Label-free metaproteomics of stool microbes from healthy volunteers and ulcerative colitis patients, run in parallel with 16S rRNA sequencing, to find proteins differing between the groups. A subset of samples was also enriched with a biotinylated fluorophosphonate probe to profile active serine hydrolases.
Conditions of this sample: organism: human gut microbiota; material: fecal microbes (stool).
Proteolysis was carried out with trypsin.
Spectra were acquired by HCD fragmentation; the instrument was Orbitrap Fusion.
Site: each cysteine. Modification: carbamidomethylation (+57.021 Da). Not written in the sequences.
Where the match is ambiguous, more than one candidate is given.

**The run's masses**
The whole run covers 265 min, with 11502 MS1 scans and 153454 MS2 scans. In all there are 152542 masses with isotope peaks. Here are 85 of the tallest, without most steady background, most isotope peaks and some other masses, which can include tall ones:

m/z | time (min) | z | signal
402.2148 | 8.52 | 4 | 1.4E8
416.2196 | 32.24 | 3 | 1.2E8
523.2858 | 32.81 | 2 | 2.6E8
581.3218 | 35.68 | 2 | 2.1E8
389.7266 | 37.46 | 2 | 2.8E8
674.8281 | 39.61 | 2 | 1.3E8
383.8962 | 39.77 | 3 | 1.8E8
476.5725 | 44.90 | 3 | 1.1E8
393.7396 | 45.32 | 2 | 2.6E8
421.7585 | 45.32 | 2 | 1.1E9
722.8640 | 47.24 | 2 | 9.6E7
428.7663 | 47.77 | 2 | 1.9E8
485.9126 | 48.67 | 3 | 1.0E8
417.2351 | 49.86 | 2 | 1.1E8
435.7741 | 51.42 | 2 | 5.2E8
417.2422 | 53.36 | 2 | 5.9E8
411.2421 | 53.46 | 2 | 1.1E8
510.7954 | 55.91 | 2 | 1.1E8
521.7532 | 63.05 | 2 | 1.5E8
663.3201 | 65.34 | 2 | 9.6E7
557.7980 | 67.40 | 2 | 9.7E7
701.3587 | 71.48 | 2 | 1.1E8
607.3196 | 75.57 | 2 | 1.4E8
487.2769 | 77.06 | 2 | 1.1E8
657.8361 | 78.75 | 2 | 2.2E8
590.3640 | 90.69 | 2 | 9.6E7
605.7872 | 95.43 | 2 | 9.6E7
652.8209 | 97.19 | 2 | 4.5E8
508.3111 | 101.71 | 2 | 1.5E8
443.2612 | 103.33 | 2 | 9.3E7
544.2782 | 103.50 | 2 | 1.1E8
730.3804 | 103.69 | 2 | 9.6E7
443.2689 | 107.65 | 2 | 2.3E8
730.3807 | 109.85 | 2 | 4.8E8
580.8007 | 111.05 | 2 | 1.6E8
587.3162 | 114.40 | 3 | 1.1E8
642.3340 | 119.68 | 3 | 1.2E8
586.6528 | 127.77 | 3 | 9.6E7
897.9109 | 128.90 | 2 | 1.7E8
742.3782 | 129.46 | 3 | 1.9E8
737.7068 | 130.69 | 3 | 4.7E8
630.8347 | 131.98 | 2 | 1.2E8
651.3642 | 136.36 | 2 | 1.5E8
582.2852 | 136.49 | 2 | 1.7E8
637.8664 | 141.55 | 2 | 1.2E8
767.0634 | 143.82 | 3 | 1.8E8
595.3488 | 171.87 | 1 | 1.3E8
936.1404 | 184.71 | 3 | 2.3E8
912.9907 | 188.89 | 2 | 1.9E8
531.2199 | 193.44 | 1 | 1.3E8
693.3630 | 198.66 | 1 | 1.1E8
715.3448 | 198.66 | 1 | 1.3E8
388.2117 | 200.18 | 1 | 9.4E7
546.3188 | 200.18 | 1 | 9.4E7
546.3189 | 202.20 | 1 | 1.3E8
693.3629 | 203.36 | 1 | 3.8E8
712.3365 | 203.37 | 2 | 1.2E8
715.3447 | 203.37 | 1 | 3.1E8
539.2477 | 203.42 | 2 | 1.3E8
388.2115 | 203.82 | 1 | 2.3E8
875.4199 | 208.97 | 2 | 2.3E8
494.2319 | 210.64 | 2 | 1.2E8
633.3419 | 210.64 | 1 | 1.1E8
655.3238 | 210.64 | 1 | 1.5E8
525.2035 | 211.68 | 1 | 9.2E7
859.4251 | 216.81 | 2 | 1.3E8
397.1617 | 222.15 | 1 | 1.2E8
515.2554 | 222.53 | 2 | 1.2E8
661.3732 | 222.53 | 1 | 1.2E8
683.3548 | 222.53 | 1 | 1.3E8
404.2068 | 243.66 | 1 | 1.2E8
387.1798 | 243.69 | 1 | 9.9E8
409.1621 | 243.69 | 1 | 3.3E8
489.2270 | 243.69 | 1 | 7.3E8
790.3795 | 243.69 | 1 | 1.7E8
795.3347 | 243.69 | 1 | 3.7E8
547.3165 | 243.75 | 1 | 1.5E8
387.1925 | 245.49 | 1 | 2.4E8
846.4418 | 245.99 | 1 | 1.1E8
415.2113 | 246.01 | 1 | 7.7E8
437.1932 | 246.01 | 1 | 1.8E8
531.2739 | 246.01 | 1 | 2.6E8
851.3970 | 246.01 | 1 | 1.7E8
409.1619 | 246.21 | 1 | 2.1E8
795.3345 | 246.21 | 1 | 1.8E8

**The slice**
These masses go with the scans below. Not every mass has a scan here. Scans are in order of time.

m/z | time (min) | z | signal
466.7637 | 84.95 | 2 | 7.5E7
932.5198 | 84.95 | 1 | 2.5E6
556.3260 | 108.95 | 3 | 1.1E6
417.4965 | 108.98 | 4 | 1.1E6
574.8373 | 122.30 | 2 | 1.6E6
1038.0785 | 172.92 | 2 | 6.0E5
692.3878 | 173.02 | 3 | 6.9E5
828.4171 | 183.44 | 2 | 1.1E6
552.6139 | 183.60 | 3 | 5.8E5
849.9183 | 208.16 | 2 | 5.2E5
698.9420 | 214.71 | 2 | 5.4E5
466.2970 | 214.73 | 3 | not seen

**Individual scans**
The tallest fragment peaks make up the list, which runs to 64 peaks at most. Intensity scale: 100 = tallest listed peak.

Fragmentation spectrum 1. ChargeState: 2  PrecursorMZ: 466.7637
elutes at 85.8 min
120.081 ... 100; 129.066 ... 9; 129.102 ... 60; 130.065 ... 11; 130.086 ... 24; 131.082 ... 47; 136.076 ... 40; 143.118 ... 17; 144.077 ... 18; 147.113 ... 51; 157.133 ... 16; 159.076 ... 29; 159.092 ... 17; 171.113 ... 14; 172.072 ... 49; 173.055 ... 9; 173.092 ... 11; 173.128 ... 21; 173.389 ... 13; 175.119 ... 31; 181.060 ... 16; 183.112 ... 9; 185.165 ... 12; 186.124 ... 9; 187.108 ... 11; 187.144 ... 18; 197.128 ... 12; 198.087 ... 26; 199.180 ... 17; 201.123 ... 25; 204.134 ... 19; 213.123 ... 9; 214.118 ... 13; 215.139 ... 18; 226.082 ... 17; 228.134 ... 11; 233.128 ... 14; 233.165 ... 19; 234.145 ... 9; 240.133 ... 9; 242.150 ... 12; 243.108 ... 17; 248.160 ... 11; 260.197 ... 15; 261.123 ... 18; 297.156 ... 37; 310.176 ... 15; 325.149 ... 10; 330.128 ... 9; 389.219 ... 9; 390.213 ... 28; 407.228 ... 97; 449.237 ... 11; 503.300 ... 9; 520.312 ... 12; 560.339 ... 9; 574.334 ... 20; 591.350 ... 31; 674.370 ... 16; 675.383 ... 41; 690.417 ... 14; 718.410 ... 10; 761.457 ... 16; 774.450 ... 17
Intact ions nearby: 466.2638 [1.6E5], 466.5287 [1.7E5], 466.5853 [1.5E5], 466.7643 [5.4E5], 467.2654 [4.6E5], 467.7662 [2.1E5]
Sequence: (+43.01)-QAVALPYK
Confidence: 85%
Identified fragments: 147.113: y1 +K, 310.176: y2 +Y, 407.228: y3 +P, 520.312: y4 +L, 591.350: y5 +A, 690.417: y6 +V, 761.457: y7 +A, 172.072: b1 +(+43.01)-Q, 243.108: b2 +A, 129.102: y1-H2O, 130.086: y1-NH3, 389.219: y3-H2O, 226.082: b2-NH3, 325.149: b3-NH3, 144.077: a1, 242.150: internal AVA, 136.076: imm Y

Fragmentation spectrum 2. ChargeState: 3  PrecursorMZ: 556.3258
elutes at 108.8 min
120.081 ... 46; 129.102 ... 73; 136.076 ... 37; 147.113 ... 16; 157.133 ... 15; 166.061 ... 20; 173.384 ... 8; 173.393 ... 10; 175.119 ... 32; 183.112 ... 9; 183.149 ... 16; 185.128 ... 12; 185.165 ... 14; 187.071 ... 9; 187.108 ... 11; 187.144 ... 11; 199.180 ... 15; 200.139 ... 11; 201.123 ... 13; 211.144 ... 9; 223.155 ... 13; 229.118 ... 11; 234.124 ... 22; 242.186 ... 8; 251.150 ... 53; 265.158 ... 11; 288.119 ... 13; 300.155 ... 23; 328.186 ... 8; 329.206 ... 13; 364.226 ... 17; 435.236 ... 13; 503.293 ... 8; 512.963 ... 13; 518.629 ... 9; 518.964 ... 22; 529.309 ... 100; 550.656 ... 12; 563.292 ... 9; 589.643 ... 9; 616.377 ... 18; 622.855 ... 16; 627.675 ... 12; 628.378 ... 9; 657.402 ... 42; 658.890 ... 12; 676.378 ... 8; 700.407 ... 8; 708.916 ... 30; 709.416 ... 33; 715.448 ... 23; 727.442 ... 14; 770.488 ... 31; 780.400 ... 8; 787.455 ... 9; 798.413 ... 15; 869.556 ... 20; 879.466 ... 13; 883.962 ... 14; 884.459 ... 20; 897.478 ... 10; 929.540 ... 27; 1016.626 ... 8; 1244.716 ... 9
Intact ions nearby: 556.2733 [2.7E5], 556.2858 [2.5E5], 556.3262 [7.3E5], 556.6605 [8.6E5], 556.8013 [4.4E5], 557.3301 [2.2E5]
Sequence: LHTADLFVIKPSGLR
Confidence: 99%
Identified fragments: 175.119: y1 +R, 529.309: y5, 265.158: y5++, 657.402: y6 +K, 329.206: y6++, 770.488: y7 +I, 869.556: y8 +V, 1016.626: y9 +F, 708.916: y13++, 518.629: y14+++ +H, 251.150: b2 +LH, 798.413: b7, 897.478: b8 +V, 700.407: y13-NH3++, 780.400: b7-H2O, 879.466: b8-H2O, 223.155: a2, 550.656: precursor-NH3+++, 187.071: internal AD, 201.123: internal DL-CO, 229.118: internal DL, 242.186: internal IK, 288.119: internal TAD, 300.155: internal ADL, 120.081: imm F, 709.416: y13++ isotope

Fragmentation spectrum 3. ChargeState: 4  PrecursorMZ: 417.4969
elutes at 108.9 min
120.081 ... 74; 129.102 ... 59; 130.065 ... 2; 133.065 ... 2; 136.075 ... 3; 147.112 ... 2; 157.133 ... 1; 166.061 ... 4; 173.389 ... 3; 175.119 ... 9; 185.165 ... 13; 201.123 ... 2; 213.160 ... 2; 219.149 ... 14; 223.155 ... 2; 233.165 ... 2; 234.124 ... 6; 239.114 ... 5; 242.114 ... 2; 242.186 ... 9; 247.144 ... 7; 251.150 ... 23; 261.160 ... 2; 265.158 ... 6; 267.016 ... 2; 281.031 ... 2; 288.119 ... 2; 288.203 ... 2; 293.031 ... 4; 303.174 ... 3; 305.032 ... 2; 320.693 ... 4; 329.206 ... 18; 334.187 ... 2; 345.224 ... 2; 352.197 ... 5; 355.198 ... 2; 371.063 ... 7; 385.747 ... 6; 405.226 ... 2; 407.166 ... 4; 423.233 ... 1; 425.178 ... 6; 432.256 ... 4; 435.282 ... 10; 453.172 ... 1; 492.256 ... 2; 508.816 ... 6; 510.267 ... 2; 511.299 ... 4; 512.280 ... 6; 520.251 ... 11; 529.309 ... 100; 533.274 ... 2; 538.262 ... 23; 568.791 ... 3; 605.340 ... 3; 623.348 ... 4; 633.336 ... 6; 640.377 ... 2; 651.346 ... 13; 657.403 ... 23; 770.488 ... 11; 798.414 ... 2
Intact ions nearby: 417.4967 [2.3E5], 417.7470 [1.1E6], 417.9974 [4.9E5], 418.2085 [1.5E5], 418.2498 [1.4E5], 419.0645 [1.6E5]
Same neutral mass as scan 2, at another charge and at about the same time. Shared peaks include scan 2's b2, b7, y1, y5, y5++, y6, y6++ and y7.
Sequence: LHTADLFVIKPSGLR
Confidence: 99%
Identified fragments: 175.119: y1 +R, 288.203: y2 +L, 345.224: y3 +G, 432.256: y4 +S, 529.309: y5 +P, 265.158: y5++, 657.403: y6 +K, 329.206: y6++, 770.488: y7 +I, 385.747: y7++, 435.282: y8++ +V, 508.816: y9++ +F, 251.150: b2 +LH, 352.197: b3 +T, 423.233: b4 +A, 538.262: b5 +D, 651.346: b6 +L, 798.414: b7 +F, 511.299: y5-H2O, 512.280: y5-NH3, 640.377: y6-NH3, 320.693: y6-NH3++, 334.187: b3-H2O, 405.226: b4-H2O, 520.251: b5-H2O, 633.336: b6-H2O, 223.155: a2, 510.267: a5, 623.348: a6, 185.165: internal VI-CO, 213.160: internal VI, 219.149: internal FV-CO, 233.165: internal LF-CO, 239.114: internal HT, 242.114: internal PSG, 242.186: internal IK, 247.144: internal FV, 261.160: internal LF, 288.119: internal TAD, 355.198: internal PSGL, 425.178: internal HTAD, 120.081: imm F

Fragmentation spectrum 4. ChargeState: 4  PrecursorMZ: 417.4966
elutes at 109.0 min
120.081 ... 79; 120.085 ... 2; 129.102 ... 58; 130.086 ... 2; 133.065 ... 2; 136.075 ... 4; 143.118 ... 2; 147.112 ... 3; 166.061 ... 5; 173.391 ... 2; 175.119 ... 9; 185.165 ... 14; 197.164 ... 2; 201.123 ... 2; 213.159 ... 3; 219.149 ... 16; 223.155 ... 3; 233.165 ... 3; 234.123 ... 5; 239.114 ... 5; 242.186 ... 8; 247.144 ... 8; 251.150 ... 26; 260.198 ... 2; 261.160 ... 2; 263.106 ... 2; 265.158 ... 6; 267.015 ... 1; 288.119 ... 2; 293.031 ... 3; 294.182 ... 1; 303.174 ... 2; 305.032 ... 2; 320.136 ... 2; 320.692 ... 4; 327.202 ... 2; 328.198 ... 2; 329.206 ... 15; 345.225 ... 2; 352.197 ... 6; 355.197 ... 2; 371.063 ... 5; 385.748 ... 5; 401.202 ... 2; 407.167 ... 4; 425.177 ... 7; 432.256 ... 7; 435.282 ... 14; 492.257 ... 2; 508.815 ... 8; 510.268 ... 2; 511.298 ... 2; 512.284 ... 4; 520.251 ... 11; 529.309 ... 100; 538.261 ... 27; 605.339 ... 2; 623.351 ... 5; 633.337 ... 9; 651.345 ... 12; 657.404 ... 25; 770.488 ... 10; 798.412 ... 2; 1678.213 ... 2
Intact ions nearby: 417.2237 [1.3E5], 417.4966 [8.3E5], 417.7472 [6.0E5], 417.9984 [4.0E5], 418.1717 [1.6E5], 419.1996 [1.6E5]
The same precursor as scan 3 and at about the same time. Shared peaks include scan 3's y5, y5++, y6, y6++, y7, y7++, y8++ and y9++.
Sequence: LHTADLFVIKPSGLR
Confidence: 99%
Identified fragments: 175.119: y1 +R, 345.225: y3 +GL, 432.256: y4 +S, 529.309: y5 +P, 265.158: y5++, 657.404: y6 +K, 329.206: y6++, 770.488: y7 +I, 385.748: y7++, 435.282: y8++ +V, 508.815: y9++ +F, 251.150: b2 +LH, 352.197: b3 +T, 538.261: b5 +AD, 651.345: b6 +L, 798.412: b7 +F, 328.198: y3-NH3, 511.298: y5-H2O, 512.284: y5-NH3, 320.692: y6-NH3++, 520.251: b5-H2O, 633.337: b6-H2O, 223.155: a2, 510.268: a5, 623.351: a6, 185.165: internal VI-CO, 213.159: internal VI, 219.149: internal FV-CO, 233.165: internal LF-CO, 239.114: internal HT, 242.186: internal IK, 247.144: internal FV, 261.160: internal LF, 288.119: internal TAD, 355.197: internal PSGL, 401.202: internal TADL, 425.177: internal HTAD, 120.081: imm F

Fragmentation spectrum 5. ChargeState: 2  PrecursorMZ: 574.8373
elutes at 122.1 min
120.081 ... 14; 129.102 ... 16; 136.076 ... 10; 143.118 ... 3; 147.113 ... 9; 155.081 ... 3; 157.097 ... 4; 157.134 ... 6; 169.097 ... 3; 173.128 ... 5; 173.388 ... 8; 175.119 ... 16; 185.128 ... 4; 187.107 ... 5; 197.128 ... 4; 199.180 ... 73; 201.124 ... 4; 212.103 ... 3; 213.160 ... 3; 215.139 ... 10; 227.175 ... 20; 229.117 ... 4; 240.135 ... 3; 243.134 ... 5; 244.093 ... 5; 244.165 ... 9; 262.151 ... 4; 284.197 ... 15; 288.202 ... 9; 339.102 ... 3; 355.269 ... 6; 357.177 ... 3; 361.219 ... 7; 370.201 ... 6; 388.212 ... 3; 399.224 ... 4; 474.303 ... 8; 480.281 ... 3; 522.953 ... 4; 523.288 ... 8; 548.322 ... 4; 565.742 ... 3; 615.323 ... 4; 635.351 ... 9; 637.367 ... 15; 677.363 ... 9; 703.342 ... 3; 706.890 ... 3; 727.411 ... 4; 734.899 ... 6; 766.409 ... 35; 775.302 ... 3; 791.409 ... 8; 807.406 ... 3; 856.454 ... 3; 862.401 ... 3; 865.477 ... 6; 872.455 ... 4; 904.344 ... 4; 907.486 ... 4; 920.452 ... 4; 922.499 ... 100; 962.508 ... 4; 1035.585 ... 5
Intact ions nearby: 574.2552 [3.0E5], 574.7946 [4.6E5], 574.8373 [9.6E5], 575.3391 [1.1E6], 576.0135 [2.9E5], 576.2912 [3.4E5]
Sequence: LIGVEYIVSR
Confidence: 99%
Identified fragments: 175.119: y1 +R, 262.151: y2 +S, 361.219: y3 +V, 474.303: y4 +I, 637.367: y5 +Y, 766.409: y6 +E, 865.477: y7 +V, 922.499: y8 +G, 1035.585: y9 +I, 227.175: b2 +LI, 284.197: b3 +G, 199.180: a2, 129.102: internal GV-CO, 157.097: internal GV, 169.097: internal VS-H2O, 187.107: internal VS, 201.124: internal VE-CO, 213.160: internal IV, 229.117: internal VE, 399.224: internal IGVE, 136.076: imm Y

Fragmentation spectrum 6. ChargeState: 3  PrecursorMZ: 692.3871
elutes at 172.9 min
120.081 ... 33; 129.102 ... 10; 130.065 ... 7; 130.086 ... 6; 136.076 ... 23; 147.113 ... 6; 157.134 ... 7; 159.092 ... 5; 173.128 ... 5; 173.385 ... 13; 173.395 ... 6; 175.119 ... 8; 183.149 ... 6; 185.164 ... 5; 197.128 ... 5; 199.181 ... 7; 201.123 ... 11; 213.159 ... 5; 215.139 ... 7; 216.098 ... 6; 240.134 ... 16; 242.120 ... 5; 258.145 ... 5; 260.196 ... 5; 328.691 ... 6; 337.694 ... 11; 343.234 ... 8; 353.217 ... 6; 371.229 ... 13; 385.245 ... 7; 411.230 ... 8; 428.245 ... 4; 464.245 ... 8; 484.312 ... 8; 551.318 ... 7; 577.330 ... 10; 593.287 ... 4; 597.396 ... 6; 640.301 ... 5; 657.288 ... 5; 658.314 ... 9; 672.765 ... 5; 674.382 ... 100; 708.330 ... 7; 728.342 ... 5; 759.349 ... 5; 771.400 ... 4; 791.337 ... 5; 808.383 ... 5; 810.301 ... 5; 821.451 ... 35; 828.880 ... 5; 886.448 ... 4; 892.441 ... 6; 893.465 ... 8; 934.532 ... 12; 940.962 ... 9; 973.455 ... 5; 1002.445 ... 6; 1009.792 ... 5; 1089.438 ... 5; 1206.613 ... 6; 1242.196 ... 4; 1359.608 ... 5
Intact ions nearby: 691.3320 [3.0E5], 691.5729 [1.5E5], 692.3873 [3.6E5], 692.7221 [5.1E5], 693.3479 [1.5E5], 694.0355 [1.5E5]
Sequence: VSAIILGGGTGSQLFPLTSTR
Confidence: 99%
Identified fragments: 175.119: y1 +R, 464.245: y4 +TST, 577.330: y5 +L, 674.382: y6 +P, 337.694: y6++, 821.451: y7 +F, 411.230: y7++, 934.532: y8 +L, 258.145: b3 +VSA, 371.229: b4 +I, 484.312: b5 +I, 597.396: b6 +L, 328.691: y6-H2O++, 240.134: b3-H2O, 353.217: b4-H2O, 343.234: a4, 197.128: internal LT-H2O, 215.139: internal LT, 216.098: internal SQ, 385.245: internal SAII, 120.081: imm F

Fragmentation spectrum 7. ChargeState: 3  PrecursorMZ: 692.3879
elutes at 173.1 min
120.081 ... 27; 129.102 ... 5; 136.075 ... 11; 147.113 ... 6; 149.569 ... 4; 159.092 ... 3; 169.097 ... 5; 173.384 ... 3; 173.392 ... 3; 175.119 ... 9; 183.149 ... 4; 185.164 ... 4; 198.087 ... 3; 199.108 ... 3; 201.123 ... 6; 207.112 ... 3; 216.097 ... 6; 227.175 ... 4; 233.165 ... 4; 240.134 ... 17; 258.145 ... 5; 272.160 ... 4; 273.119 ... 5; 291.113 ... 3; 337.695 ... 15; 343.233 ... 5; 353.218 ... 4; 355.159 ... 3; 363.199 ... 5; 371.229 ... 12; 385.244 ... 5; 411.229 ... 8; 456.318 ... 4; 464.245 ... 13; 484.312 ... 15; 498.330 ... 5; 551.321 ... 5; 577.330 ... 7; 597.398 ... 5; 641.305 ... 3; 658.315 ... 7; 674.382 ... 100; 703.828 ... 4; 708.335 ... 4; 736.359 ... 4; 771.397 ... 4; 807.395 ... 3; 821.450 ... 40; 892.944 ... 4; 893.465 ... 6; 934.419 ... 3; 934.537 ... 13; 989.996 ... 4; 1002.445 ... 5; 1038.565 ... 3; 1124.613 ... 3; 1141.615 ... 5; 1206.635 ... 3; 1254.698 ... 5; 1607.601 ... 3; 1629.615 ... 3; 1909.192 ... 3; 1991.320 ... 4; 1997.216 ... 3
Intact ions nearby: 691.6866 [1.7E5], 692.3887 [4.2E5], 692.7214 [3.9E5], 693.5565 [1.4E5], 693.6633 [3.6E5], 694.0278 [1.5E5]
Same precursor as scan 6 and at about the same time. Shared peaks include scan 6's y1, y4, y5, y6, y6++, y7, y7++ and y8.
Sequence: VSAIILGGGTGSQLFPLTSTR
Confidence: 99%
Identified fragments: 175.119: y1 +R, 363.199: y3 +ST, 464.245: y4 +T, 577.330: y5 +L, 674.382: y6 +P, 337.695: y6++, 821.450: y7 +F, 411.229: y7++, 934.537: y8 +L, 1206.635: y11 +GSQ, 258.145: b3 +VSA, 371.229: b4 +I, 484.312: b5 +I, 597.398: b6 +L, 1141.615: b13, 1254.698: b14 +L, 169.097: b2-H2O, 240.134: b3-H2O, 353.218: b4-H2O, 343.233: a4, 456.318: a5, 198.087: internal SQ-H2O, 216.097: internal SQ, 227.175: internal II, 272.160: internal SAI, 273.119: internal GSQ, 385.244: internal SAII, 120.081: imm F

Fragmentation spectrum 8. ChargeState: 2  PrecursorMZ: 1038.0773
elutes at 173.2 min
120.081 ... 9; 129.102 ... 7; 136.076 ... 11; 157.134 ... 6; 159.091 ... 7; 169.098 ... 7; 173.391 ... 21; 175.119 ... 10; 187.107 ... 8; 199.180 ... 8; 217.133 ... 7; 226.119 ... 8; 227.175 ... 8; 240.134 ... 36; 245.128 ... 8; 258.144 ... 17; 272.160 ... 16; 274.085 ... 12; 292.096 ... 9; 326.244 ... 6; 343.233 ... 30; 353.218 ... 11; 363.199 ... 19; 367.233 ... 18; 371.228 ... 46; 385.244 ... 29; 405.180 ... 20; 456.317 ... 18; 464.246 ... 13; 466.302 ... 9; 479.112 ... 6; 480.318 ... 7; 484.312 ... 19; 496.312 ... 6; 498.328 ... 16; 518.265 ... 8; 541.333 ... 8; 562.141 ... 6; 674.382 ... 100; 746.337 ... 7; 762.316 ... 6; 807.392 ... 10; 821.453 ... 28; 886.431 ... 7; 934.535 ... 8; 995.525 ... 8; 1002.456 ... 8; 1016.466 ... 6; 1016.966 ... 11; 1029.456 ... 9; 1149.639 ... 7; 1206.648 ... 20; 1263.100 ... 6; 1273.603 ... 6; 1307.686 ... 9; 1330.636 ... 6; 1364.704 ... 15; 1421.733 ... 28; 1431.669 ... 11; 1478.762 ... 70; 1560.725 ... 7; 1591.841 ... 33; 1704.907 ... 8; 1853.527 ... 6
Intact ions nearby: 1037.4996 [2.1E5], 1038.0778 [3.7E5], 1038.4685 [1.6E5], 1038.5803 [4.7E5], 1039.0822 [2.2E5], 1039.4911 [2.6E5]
The same neutral mass as scan 6, at another charge and at about the same time. Shared peaks include scan 6's b3, b4, b5, y1, y4, y6, y7 and y8.
Sequence: VSAIILGGGTGSQLFPLTSTR
Confidence: 99%
Identified fragments: 175.119: y1 +R, 363.199: y3 +ST, 464.246: y4 +T, 674.382: y6 +PL, 821.453: y7 +F, 934.535: y8 +L, 1206.648: y11 +GSQ, 1307.686: y12 +T, 1364.704: y13 +G, 1421.733: y14 +G, 1478.762: y15 +G, 1591.841: y16 +L, 187.107: b2 +VS, 258.144: b3 +A, 371.228: b4 +I, 484.312: b5 +I, 169.098: b2-H2O, 240.134: b3-H2O, 353.218: b4-H2O, 466.302: b5-H2O, 343.233: a4, 456.317: a5, 199.180: internal II-CO, 217.133: internal FP-CO, 227.175: internal II, 245.128: internal FP, 272.160: internal SAI, 385.244: internal SAII, 120.081: imm F

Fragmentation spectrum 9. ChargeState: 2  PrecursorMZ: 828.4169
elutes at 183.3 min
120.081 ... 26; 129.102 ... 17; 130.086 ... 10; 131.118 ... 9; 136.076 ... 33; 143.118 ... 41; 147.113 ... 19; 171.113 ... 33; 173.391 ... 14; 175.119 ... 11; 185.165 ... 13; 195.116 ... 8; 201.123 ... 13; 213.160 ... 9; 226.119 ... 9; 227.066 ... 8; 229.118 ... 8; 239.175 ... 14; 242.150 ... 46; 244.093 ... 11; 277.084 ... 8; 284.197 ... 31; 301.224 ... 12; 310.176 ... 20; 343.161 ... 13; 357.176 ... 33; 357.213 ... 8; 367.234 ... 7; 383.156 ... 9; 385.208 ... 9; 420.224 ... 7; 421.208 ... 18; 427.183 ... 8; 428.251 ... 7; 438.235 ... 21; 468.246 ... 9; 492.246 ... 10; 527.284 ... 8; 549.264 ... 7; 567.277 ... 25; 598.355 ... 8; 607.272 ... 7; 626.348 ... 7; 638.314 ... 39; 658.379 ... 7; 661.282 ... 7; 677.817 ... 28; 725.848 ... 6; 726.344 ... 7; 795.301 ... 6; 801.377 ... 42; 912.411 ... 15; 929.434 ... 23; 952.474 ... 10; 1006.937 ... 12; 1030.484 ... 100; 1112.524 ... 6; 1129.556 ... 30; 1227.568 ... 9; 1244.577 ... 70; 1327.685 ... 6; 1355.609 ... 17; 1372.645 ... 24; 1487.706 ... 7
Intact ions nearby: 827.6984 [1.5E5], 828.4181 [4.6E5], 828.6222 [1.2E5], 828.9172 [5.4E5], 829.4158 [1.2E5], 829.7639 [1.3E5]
Sequence: GLLQDVTQYAEQYK
Confidence: 99%
Identified fragments: 147.113: y1 +K, 310.176: y2 +Y, 438.235: y3 +Q, 567.277: y4 +E, 638.314: y5 +A, 801.377: y6 +Y, 929.434: y7 +Q, 1030.484: y8 +T, 1129.556: y9 +V, 1244.577: y10 +D, 1372.645: y11 +Q, 171.113: b2 +GL, 284.197: b3 +L, 527.284: b5 +QD, 626.348: b6 +V, 129.102: y1-H2O, 130.086: y1-NH3, 420.224: y3-H2O, 421.208: y3-NH3, 549.264: y4-H2O, 912.411: y7-NH3, 1112.524: y9-NH3, 1355.609: y11-NH3, 677.817: y11-H2O++, 143.118: a2, 598.355: a6, 201.123: internal VT, 242.150: internal LQ, 244.093: internal QD, 343.161: internal QDV, 357.176: internal LQD, 492.246: internal VTQY, 136.076: imm Y

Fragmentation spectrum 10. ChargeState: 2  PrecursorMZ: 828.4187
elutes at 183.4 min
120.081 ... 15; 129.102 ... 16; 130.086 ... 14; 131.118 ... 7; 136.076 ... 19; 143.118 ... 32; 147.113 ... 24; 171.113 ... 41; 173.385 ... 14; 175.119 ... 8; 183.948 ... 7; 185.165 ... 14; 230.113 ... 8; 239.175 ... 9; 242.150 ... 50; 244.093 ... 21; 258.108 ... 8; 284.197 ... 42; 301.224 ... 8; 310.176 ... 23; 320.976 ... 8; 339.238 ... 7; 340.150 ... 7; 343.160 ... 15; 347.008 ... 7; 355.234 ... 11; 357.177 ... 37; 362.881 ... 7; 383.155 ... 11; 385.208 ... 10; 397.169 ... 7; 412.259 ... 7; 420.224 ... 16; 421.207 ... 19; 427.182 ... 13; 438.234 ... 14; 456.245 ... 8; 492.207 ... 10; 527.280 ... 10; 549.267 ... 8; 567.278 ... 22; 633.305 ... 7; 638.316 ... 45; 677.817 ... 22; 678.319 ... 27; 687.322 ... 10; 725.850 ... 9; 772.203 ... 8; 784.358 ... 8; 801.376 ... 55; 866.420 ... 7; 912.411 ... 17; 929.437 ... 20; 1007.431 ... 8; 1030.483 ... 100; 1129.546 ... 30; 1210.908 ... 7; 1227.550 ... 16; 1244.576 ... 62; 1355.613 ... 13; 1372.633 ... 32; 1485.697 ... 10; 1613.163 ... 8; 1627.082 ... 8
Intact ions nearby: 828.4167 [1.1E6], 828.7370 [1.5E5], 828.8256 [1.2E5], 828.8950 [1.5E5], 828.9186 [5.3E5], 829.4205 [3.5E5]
Same precursor as scan 9 and at about the same time. Recurring here: that scan's y4, y5, y6, y7, y8, y9, y10 and y11.
Sequence: GLLQDVTQYAEQYK
Confidence: 99%
Identified fragments: 147.113: y1 +K, 310.176: y2 +Y, 438.234: y3 +Q, 567.278: y4 +E, 638.316: y5 +A, 801.376: y6 +Y, 929.437: y7 +Q, 1030.483: y8 +T, 1129.546: y9 +V, 1244.576: y10 +D, 1372.633: y11 +Q, 171.113: b2 +GL, 284.197: b3 +L, 412.259: b4 +Q, 527.280: b5 +D, 129.102: y1-H2O, 130.086: y1-NH3, 420.224: y3-H2O, 421.207: y3-NH3, 549.267: y4-H2O, 784.358: y6-NH3, 912.411: y7-NH3, 1227.550: y10-NH3, 1355.613: y11-NH3, 677.817: y11-H2O++, 143.118: a2, 230.113: internal TQ, 242.150: internal LQ, 244.093: internal QD, 258.108: internal EQ, 343.160: internal QDV, 355.234: internal LLQ, 357.177: internal LQD, 456.245: internal LQDV, 492.207: internal QYAE, 136.076: imm Y, 678.319: y11-H2O++ isotope

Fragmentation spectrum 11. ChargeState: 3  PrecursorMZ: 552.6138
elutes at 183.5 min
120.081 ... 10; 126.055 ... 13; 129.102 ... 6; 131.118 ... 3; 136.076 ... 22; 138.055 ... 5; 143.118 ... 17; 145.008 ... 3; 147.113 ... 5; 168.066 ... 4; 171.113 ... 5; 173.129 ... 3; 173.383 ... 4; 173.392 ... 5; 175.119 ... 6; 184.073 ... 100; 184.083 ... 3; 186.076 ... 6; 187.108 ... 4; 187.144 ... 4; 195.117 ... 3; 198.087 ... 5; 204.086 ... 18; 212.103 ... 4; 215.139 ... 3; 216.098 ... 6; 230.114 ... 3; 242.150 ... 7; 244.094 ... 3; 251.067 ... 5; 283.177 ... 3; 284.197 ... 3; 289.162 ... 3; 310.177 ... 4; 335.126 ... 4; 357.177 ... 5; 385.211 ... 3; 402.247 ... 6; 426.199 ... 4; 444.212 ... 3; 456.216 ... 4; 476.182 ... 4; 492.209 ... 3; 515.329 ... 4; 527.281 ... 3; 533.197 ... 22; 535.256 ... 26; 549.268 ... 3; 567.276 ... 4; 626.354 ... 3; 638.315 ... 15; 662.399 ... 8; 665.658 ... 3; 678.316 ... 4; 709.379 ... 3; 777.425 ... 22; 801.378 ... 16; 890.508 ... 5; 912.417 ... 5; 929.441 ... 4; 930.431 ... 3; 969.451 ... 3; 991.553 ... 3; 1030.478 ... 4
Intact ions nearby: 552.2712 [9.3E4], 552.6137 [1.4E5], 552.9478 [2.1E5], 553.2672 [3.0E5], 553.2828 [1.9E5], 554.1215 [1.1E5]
Same neutral mass as scan 9, in a different charge state and at about the same time. Recurring here: scan 9's b6, y1, y2, y4, y5, y6, y7 and y8.
Sequence: GLLQDVTQYAEQYK
Confidence: 99%
Identified fragments: 147.113: y1 +K, 310.177: y2 +Y, 567.276: y4 +EQ, 638.315: y5 +A, 801.378: y6 +Y, 929.441: y7 +Q, 1030.478: y8 +T, 171.113: b2 +GL, 284.197: b3 +L, 527.281: b5 +QD, 626.354: b6 +V, 129.102: y1-H2O, 549.268: y4-H2O, 912.417: y7-NH3, 456.216: y7-H2O++, 678.316: y11-NH3++, 143.118: a2, 357.177: internal LQD, 444.212: internal QDVT, 492.209: internal QYAE, 136.076: imm Y

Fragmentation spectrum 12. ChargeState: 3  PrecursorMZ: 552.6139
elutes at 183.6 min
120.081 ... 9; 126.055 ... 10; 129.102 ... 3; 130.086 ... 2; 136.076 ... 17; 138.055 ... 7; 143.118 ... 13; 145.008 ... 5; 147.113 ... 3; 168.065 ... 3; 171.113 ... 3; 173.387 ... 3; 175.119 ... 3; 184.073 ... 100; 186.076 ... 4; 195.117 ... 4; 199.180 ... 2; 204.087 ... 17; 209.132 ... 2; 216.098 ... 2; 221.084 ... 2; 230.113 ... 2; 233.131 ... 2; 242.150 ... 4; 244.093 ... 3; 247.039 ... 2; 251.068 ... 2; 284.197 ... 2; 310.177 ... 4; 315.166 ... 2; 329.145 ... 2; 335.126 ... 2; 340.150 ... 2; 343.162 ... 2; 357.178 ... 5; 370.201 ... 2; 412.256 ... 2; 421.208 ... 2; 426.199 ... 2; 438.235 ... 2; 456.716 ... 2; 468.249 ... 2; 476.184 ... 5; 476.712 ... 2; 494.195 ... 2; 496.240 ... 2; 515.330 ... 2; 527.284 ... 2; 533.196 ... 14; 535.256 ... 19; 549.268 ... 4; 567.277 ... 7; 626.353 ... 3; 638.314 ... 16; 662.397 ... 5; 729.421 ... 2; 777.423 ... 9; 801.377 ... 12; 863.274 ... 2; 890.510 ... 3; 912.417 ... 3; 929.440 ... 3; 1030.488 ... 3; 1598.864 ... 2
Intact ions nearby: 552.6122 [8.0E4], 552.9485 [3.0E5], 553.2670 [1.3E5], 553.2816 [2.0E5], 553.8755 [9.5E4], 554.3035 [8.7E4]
The same precursor as scan 11 and at about the same time. The peaks in common include scan 11's b6, y1, y2, y4, y5, y6, y7 and y8.
Sequence: GLLQDVTQYAEQYK
Confidence: 99%
Identified fragments: 147.113: y1 +K, 310.177: y2 +Y, 438.235: y3 +Q, 567.277: y4 +E, 638.314: y5 +A, 801.377: y6 +Y, 929.440: y7 +Q, 1030.488: y8 +T, 171.113: b2 +GL, 284.197: b3 +L, 412.256: b4 +Q, 527.284: b5 +D, 626.353: b6 +V, 129.102: y1-H2O, 130.086: y1-NH3, 421.208: y3-NH3, 549.268: y4-H2O, 912.417: y7-NH3, 143.118: a2, 329.145: internal AEQ, 343.162: internal QDV, 357.178: internal LQD, 136.076: imm Y

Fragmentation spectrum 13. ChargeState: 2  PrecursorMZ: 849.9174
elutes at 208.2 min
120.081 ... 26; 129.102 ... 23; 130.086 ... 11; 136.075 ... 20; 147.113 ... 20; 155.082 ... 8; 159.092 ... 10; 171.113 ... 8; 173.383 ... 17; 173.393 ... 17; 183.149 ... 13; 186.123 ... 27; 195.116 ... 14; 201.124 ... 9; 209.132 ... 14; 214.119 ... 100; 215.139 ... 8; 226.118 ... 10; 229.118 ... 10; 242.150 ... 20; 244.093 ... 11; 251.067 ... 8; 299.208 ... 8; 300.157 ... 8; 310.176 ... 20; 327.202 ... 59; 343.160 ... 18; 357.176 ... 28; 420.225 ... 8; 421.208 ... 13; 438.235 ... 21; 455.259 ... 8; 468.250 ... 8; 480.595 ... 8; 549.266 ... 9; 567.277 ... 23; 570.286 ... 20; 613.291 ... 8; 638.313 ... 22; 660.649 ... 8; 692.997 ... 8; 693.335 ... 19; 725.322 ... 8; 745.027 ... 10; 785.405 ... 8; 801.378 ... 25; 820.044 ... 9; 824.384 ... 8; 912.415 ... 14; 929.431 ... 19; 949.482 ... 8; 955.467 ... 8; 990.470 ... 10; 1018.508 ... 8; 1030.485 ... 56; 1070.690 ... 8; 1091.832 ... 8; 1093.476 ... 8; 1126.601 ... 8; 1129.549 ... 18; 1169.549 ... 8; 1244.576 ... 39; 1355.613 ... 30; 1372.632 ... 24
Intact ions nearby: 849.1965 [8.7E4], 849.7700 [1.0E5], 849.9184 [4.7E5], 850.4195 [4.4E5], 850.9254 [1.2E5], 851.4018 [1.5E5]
Compared with scan 10, this peptide measures about 43.00 Da heavier. Recurring here: scan 10's y4, y5, y6, y7, y8, y9, y10 and y11. Shifted by that mass: scan 10's b3 to 327.202, b4 to 455.259, b5 to 570.286.
Sequence: (+43.01)-GLLQDVTQYAEQYK
Confidence: 90%
Identified fragments: 147.113: y1 +K, 310.176: y2 +Y, 438.235: y3 +Q, 567.277: y4 +E, 638.313: y5 +A, 801.378: y6 +Y, 929.431: y7 +Q, 1030.485: y8 +T, 1129.549: y9 +V, 1244.576: y10 +D, 1372.632: y11 +Q, 214.119: b2 +(+43.01)-GL, 327.202: b3 +L, 455.259: b4 +Q, 570.286: b5 +D, 129.102: y1-H2O, 130.086: y1-NH3, 420.225: y3-H2O, 421.208: y3-NH3, 549.266: y4-H2O, 912.415: y7-NH3, 1355.613: y11-NH3, 186.123: a2, 299.208: a3, 201.124: internal VT, 242.150: internal LQ, 244.093: internal QD, 343.160: internal QDV, 357.176: internal LQD, 136.075: imm Y

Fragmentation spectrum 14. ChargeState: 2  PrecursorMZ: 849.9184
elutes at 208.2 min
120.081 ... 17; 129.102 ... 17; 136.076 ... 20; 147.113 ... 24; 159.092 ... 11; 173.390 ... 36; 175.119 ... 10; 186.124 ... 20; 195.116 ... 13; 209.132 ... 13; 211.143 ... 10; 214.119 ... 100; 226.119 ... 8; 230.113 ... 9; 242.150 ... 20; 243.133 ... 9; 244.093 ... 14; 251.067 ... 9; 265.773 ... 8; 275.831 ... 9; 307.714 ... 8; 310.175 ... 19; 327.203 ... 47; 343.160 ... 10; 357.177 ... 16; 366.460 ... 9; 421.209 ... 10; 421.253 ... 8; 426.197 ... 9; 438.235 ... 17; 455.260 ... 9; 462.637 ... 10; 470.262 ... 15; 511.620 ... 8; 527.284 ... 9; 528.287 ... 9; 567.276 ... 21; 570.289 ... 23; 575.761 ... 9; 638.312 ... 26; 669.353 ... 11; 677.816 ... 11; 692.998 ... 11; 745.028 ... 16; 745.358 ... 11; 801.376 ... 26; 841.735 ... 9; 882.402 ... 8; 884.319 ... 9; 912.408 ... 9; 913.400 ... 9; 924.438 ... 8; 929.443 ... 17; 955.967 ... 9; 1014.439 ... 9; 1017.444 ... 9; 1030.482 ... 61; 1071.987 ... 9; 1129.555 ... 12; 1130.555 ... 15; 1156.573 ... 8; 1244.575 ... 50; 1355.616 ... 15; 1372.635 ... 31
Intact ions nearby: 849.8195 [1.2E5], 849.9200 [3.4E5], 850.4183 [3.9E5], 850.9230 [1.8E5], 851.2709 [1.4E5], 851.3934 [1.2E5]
The same precursor as scan 13 and at about the same time. The peaks in common include that scan's y4, y5, y6, y7, y8, y9, y10 and y11.
Sequence: (+43.01)-GLLQDVTQYAEQYK
Confidence: 90%
Identified fragments: 147.113: y1 +K, 310.175: y2 +Y, 438.235: y3 +Q, 567.276: y4 +E, 638.312: y5 +A, 801.376: y6 +Y, 929.443: y7 +Q, 1030.482: y8 +T, 1129.555: y9 +V, 1244.575: y10 +D, 1372.635: y11 +Q, 214.119: b2 +(+43.01)-GL, 327.203: b3 +L, 455.260: b4 +Q, 570.289: b5 +D, 669.353: b6 +V, 129.102: y1-H2O, 421.209: y3-NH3, 912.408: y7-NH3, 1355.616: y11-NH3, 677.816: y11-H2O++, 186.124: a2, 230.113: internal TQ, 242.150: internal LQ, 244.093: internal QD, 343.160: internal QDV, 357.177: internal LQD, 470.262: internal LLQD, 136.076: imm Y, 1130.555: y9 isotope

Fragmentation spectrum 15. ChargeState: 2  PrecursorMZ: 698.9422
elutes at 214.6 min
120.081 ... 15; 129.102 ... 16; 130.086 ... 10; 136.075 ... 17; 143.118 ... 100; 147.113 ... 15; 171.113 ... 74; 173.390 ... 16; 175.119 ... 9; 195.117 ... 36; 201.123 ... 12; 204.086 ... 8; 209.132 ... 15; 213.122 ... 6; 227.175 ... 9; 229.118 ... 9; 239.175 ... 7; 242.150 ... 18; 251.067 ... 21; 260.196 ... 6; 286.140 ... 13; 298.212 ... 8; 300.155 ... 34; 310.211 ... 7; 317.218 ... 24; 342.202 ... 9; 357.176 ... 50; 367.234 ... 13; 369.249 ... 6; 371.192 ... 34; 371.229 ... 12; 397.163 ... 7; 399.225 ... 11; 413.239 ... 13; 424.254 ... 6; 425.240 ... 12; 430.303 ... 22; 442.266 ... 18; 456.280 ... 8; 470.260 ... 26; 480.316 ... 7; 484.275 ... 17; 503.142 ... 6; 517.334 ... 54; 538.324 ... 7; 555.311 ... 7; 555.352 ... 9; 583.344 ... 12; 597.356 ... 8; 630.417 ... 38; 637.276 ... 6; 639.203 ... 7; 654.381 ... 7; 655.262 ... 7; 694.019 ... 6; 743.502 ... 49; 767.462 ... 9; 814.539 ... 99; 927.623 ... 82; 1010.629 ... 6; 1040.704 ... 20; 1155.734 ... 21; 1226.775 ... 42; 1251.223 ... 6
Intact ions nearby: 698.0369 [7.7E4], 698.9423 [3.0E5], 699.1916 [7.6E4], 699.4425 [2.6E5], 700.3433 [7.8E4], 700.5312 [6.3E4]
Sequence: AVADLLALLSLGIK
Confidence: 99%
Identified fragments: 147.113: y1 +K, 260.196: y2 +I, 317.218: y3 +G, 430.303: y4 +L, 517.334: y5 +S, 630.417: y6 +L, 743.502: y7 +L, 814.539: y8 +A, 927.623: y9 +L, 1040.704: y10 +L, 1155.734: y11 +D, 1226.775: y12 +A, 171.113: b2 +AV, 242.150: b3 +A, 357.176: b4 +D, 470.260: b5 +L, 583.344: b6 +L, 654.381: b7 +A, 767.462: b8 +L, 129.102: y1-H2O, 130.086: y1-NH3, 143.118: a2, 442.266: a5, 555.352: a6, 201.123: internal LS, 227.175: internal LL, 229.118: internal DL, 286.140: internal VAD, 298.212: internal LLA, 300.155: internal ADL, 342.202: internal DLL, 371.229: internal LSLG, 399.225: internal VADL, 413.239: internal ADLL

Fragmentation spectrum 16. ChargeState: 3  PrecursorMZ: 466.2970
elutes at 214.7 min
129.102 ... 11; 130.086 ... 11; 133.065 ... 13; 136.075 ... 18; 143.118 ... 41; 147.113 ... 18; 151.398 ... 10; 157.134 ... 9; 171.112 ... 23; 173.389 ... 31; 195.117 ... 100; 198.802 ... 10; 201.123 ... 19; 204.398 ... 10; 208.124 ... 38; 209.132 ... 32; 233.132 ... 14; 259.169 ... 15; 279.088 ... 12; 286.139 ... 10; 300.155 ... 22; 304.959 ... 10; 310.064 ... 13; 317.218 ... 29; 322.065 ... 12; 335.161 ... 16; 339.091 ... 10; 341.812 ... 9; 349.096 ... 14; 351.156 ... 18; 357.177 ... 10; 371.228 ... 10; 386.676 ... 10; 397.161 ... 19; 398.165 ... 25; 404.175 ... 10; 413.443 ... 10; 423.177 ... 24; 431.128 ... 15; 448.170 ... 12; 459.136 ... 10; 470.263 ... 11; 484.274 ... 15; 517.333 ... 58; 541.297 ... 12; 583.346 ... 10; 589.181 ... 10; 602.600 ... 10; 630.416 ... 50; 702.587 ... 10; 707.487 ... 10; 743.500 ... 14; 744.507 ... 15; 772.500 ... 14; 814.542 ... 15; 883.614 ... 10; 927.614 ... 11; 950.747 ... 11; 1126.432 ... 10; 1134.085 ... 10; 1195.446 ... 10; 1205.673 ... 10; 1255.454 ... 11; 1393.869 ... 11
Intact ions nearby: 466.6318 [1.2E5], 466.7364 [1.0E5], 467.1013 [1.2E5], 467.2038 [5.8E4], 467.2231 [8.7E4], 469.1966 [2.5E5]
The same neutral mass as scan 15, in a different charge state and at about the same time. The peaks in common include that scan's b6, y1, y3, y5, y6, y7, y8 and y9.
Sequence: AVADLLALLSLGIK
Confidence: 99%
Identified fragments: 147.113: y1 +K, 317.218: y3 +GI, 517.333: y5 +SL, 259.169: y5++, 630.416: y6 +L, 743.500: y7 +L, 814.542: y8 +A, 927.614: y9 +L, 171.112: b2 +AV, 357.177: b4 +AD, 470.263: b5 +L, 583.346: b6 +L, 129.102: y1-H2O, 130.086: y1-NH3, 143.118: a2, 286.139: internal VAD, 300.155: internal ADL, 371.228: internal LSLG

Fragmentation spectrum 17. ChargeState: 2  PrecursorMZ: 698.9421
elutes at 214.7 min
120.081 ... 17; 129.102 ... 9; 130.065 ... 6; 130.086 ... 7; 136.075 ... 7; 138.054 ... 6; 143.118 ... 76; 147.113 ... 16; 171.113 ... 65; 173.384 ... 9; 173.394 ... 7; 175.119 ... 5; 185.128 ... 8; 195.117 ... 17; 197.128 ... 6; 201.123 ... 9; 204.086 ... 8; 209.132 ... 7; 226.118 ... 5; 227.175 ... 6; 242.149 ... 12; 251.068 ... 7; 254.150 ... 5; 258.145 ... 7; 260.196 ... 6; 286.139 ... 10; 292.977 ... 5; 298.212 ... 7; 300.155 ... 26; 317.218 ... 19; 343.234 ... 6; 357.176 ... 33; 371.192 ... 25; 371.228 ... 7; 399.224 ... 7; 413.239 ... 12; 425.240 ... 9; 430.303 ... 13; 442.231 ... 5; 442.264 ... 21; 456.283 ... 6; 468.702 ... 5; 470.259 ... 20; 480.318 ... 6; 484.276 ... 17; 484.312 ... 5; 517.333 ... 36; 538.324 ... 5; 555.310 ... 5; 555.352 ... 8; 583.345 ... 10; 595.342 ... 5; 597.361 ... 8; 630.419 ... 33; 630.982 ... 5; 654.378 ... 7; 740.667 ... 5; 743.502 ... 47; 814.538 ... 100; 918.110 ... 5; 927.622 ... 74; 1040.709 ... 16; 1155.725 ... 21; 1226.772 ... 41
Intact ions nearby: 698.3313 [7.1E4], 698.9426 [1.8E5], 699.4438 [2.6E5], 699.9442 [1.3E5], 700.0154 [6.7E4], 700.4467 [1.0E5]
Same precursor as scan 15 and at about the same time. The peaks in common include that scan's y5, y6, y7, y8, y9, y10, y11 and y12.
Sequence: AVADLLALLSLGIK
Confidence: 99%
Identified fragments: 147.113: y1 +K, 260.196: y2 +I, 317.218: y3 +G, 430.303: y4 +L, 517.333: y5 +S, 630.419: y6 +L, 743.502: y7 +L, 814.538: y8 +A, 927.622: y9 +L, 1040.709: y10 +L, 1155.725: y11 +D, 1226.772: y12 +A, 171.113: b2 +AV, 242.149: b3 +A, 357.176: b4 +D, 470.259: b5 +L, 583.345: b6 +L, 654.378: b7 +A, 129.102: y1-H2O, 130.086: y1-NH3, 143.118: a2, 442.264: a5, 555.352: a6, 185.128: internal LA, 201.123: internal LS, 227.175: internal LL, 258.145: internal SLG, 286.139: internal VAD, 298.212: internal LLA, 300.155: internal ADL, 371.228: internal LSLG, 399.224: internal VADL, 413.239: internal ADLL

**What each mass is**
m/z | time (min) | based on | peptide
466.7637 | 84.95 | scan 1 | (+43.01)-QAVALPYK
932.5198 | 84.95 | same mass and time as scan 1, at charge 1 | (+43.01)-QAVALPYK
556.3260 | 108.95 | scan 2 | LHTADLFVIKPSGLR
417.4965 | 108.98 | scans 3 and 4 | LHTADLFVIKPSGLR
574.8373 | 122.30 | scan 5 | LIGVEYIVSR
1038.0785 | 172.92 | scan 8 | VSAIILGGGTGSQLFPLTSTR
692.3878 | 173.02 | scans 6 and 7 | VSAIILGGGTGSQLFPLTSTR
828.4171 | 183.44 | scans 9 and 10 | GLLQDVTQYAEQYK
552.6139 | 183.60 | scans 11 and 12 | GLLQDVTQYAEQYK
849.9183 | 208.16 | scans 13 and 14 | (+43.01)-GLLQDVTQYAEQYK
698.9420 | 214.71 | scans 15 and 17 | AVADLLALLSLGIK
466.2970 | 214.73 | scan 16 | AVADLLALLSLGIK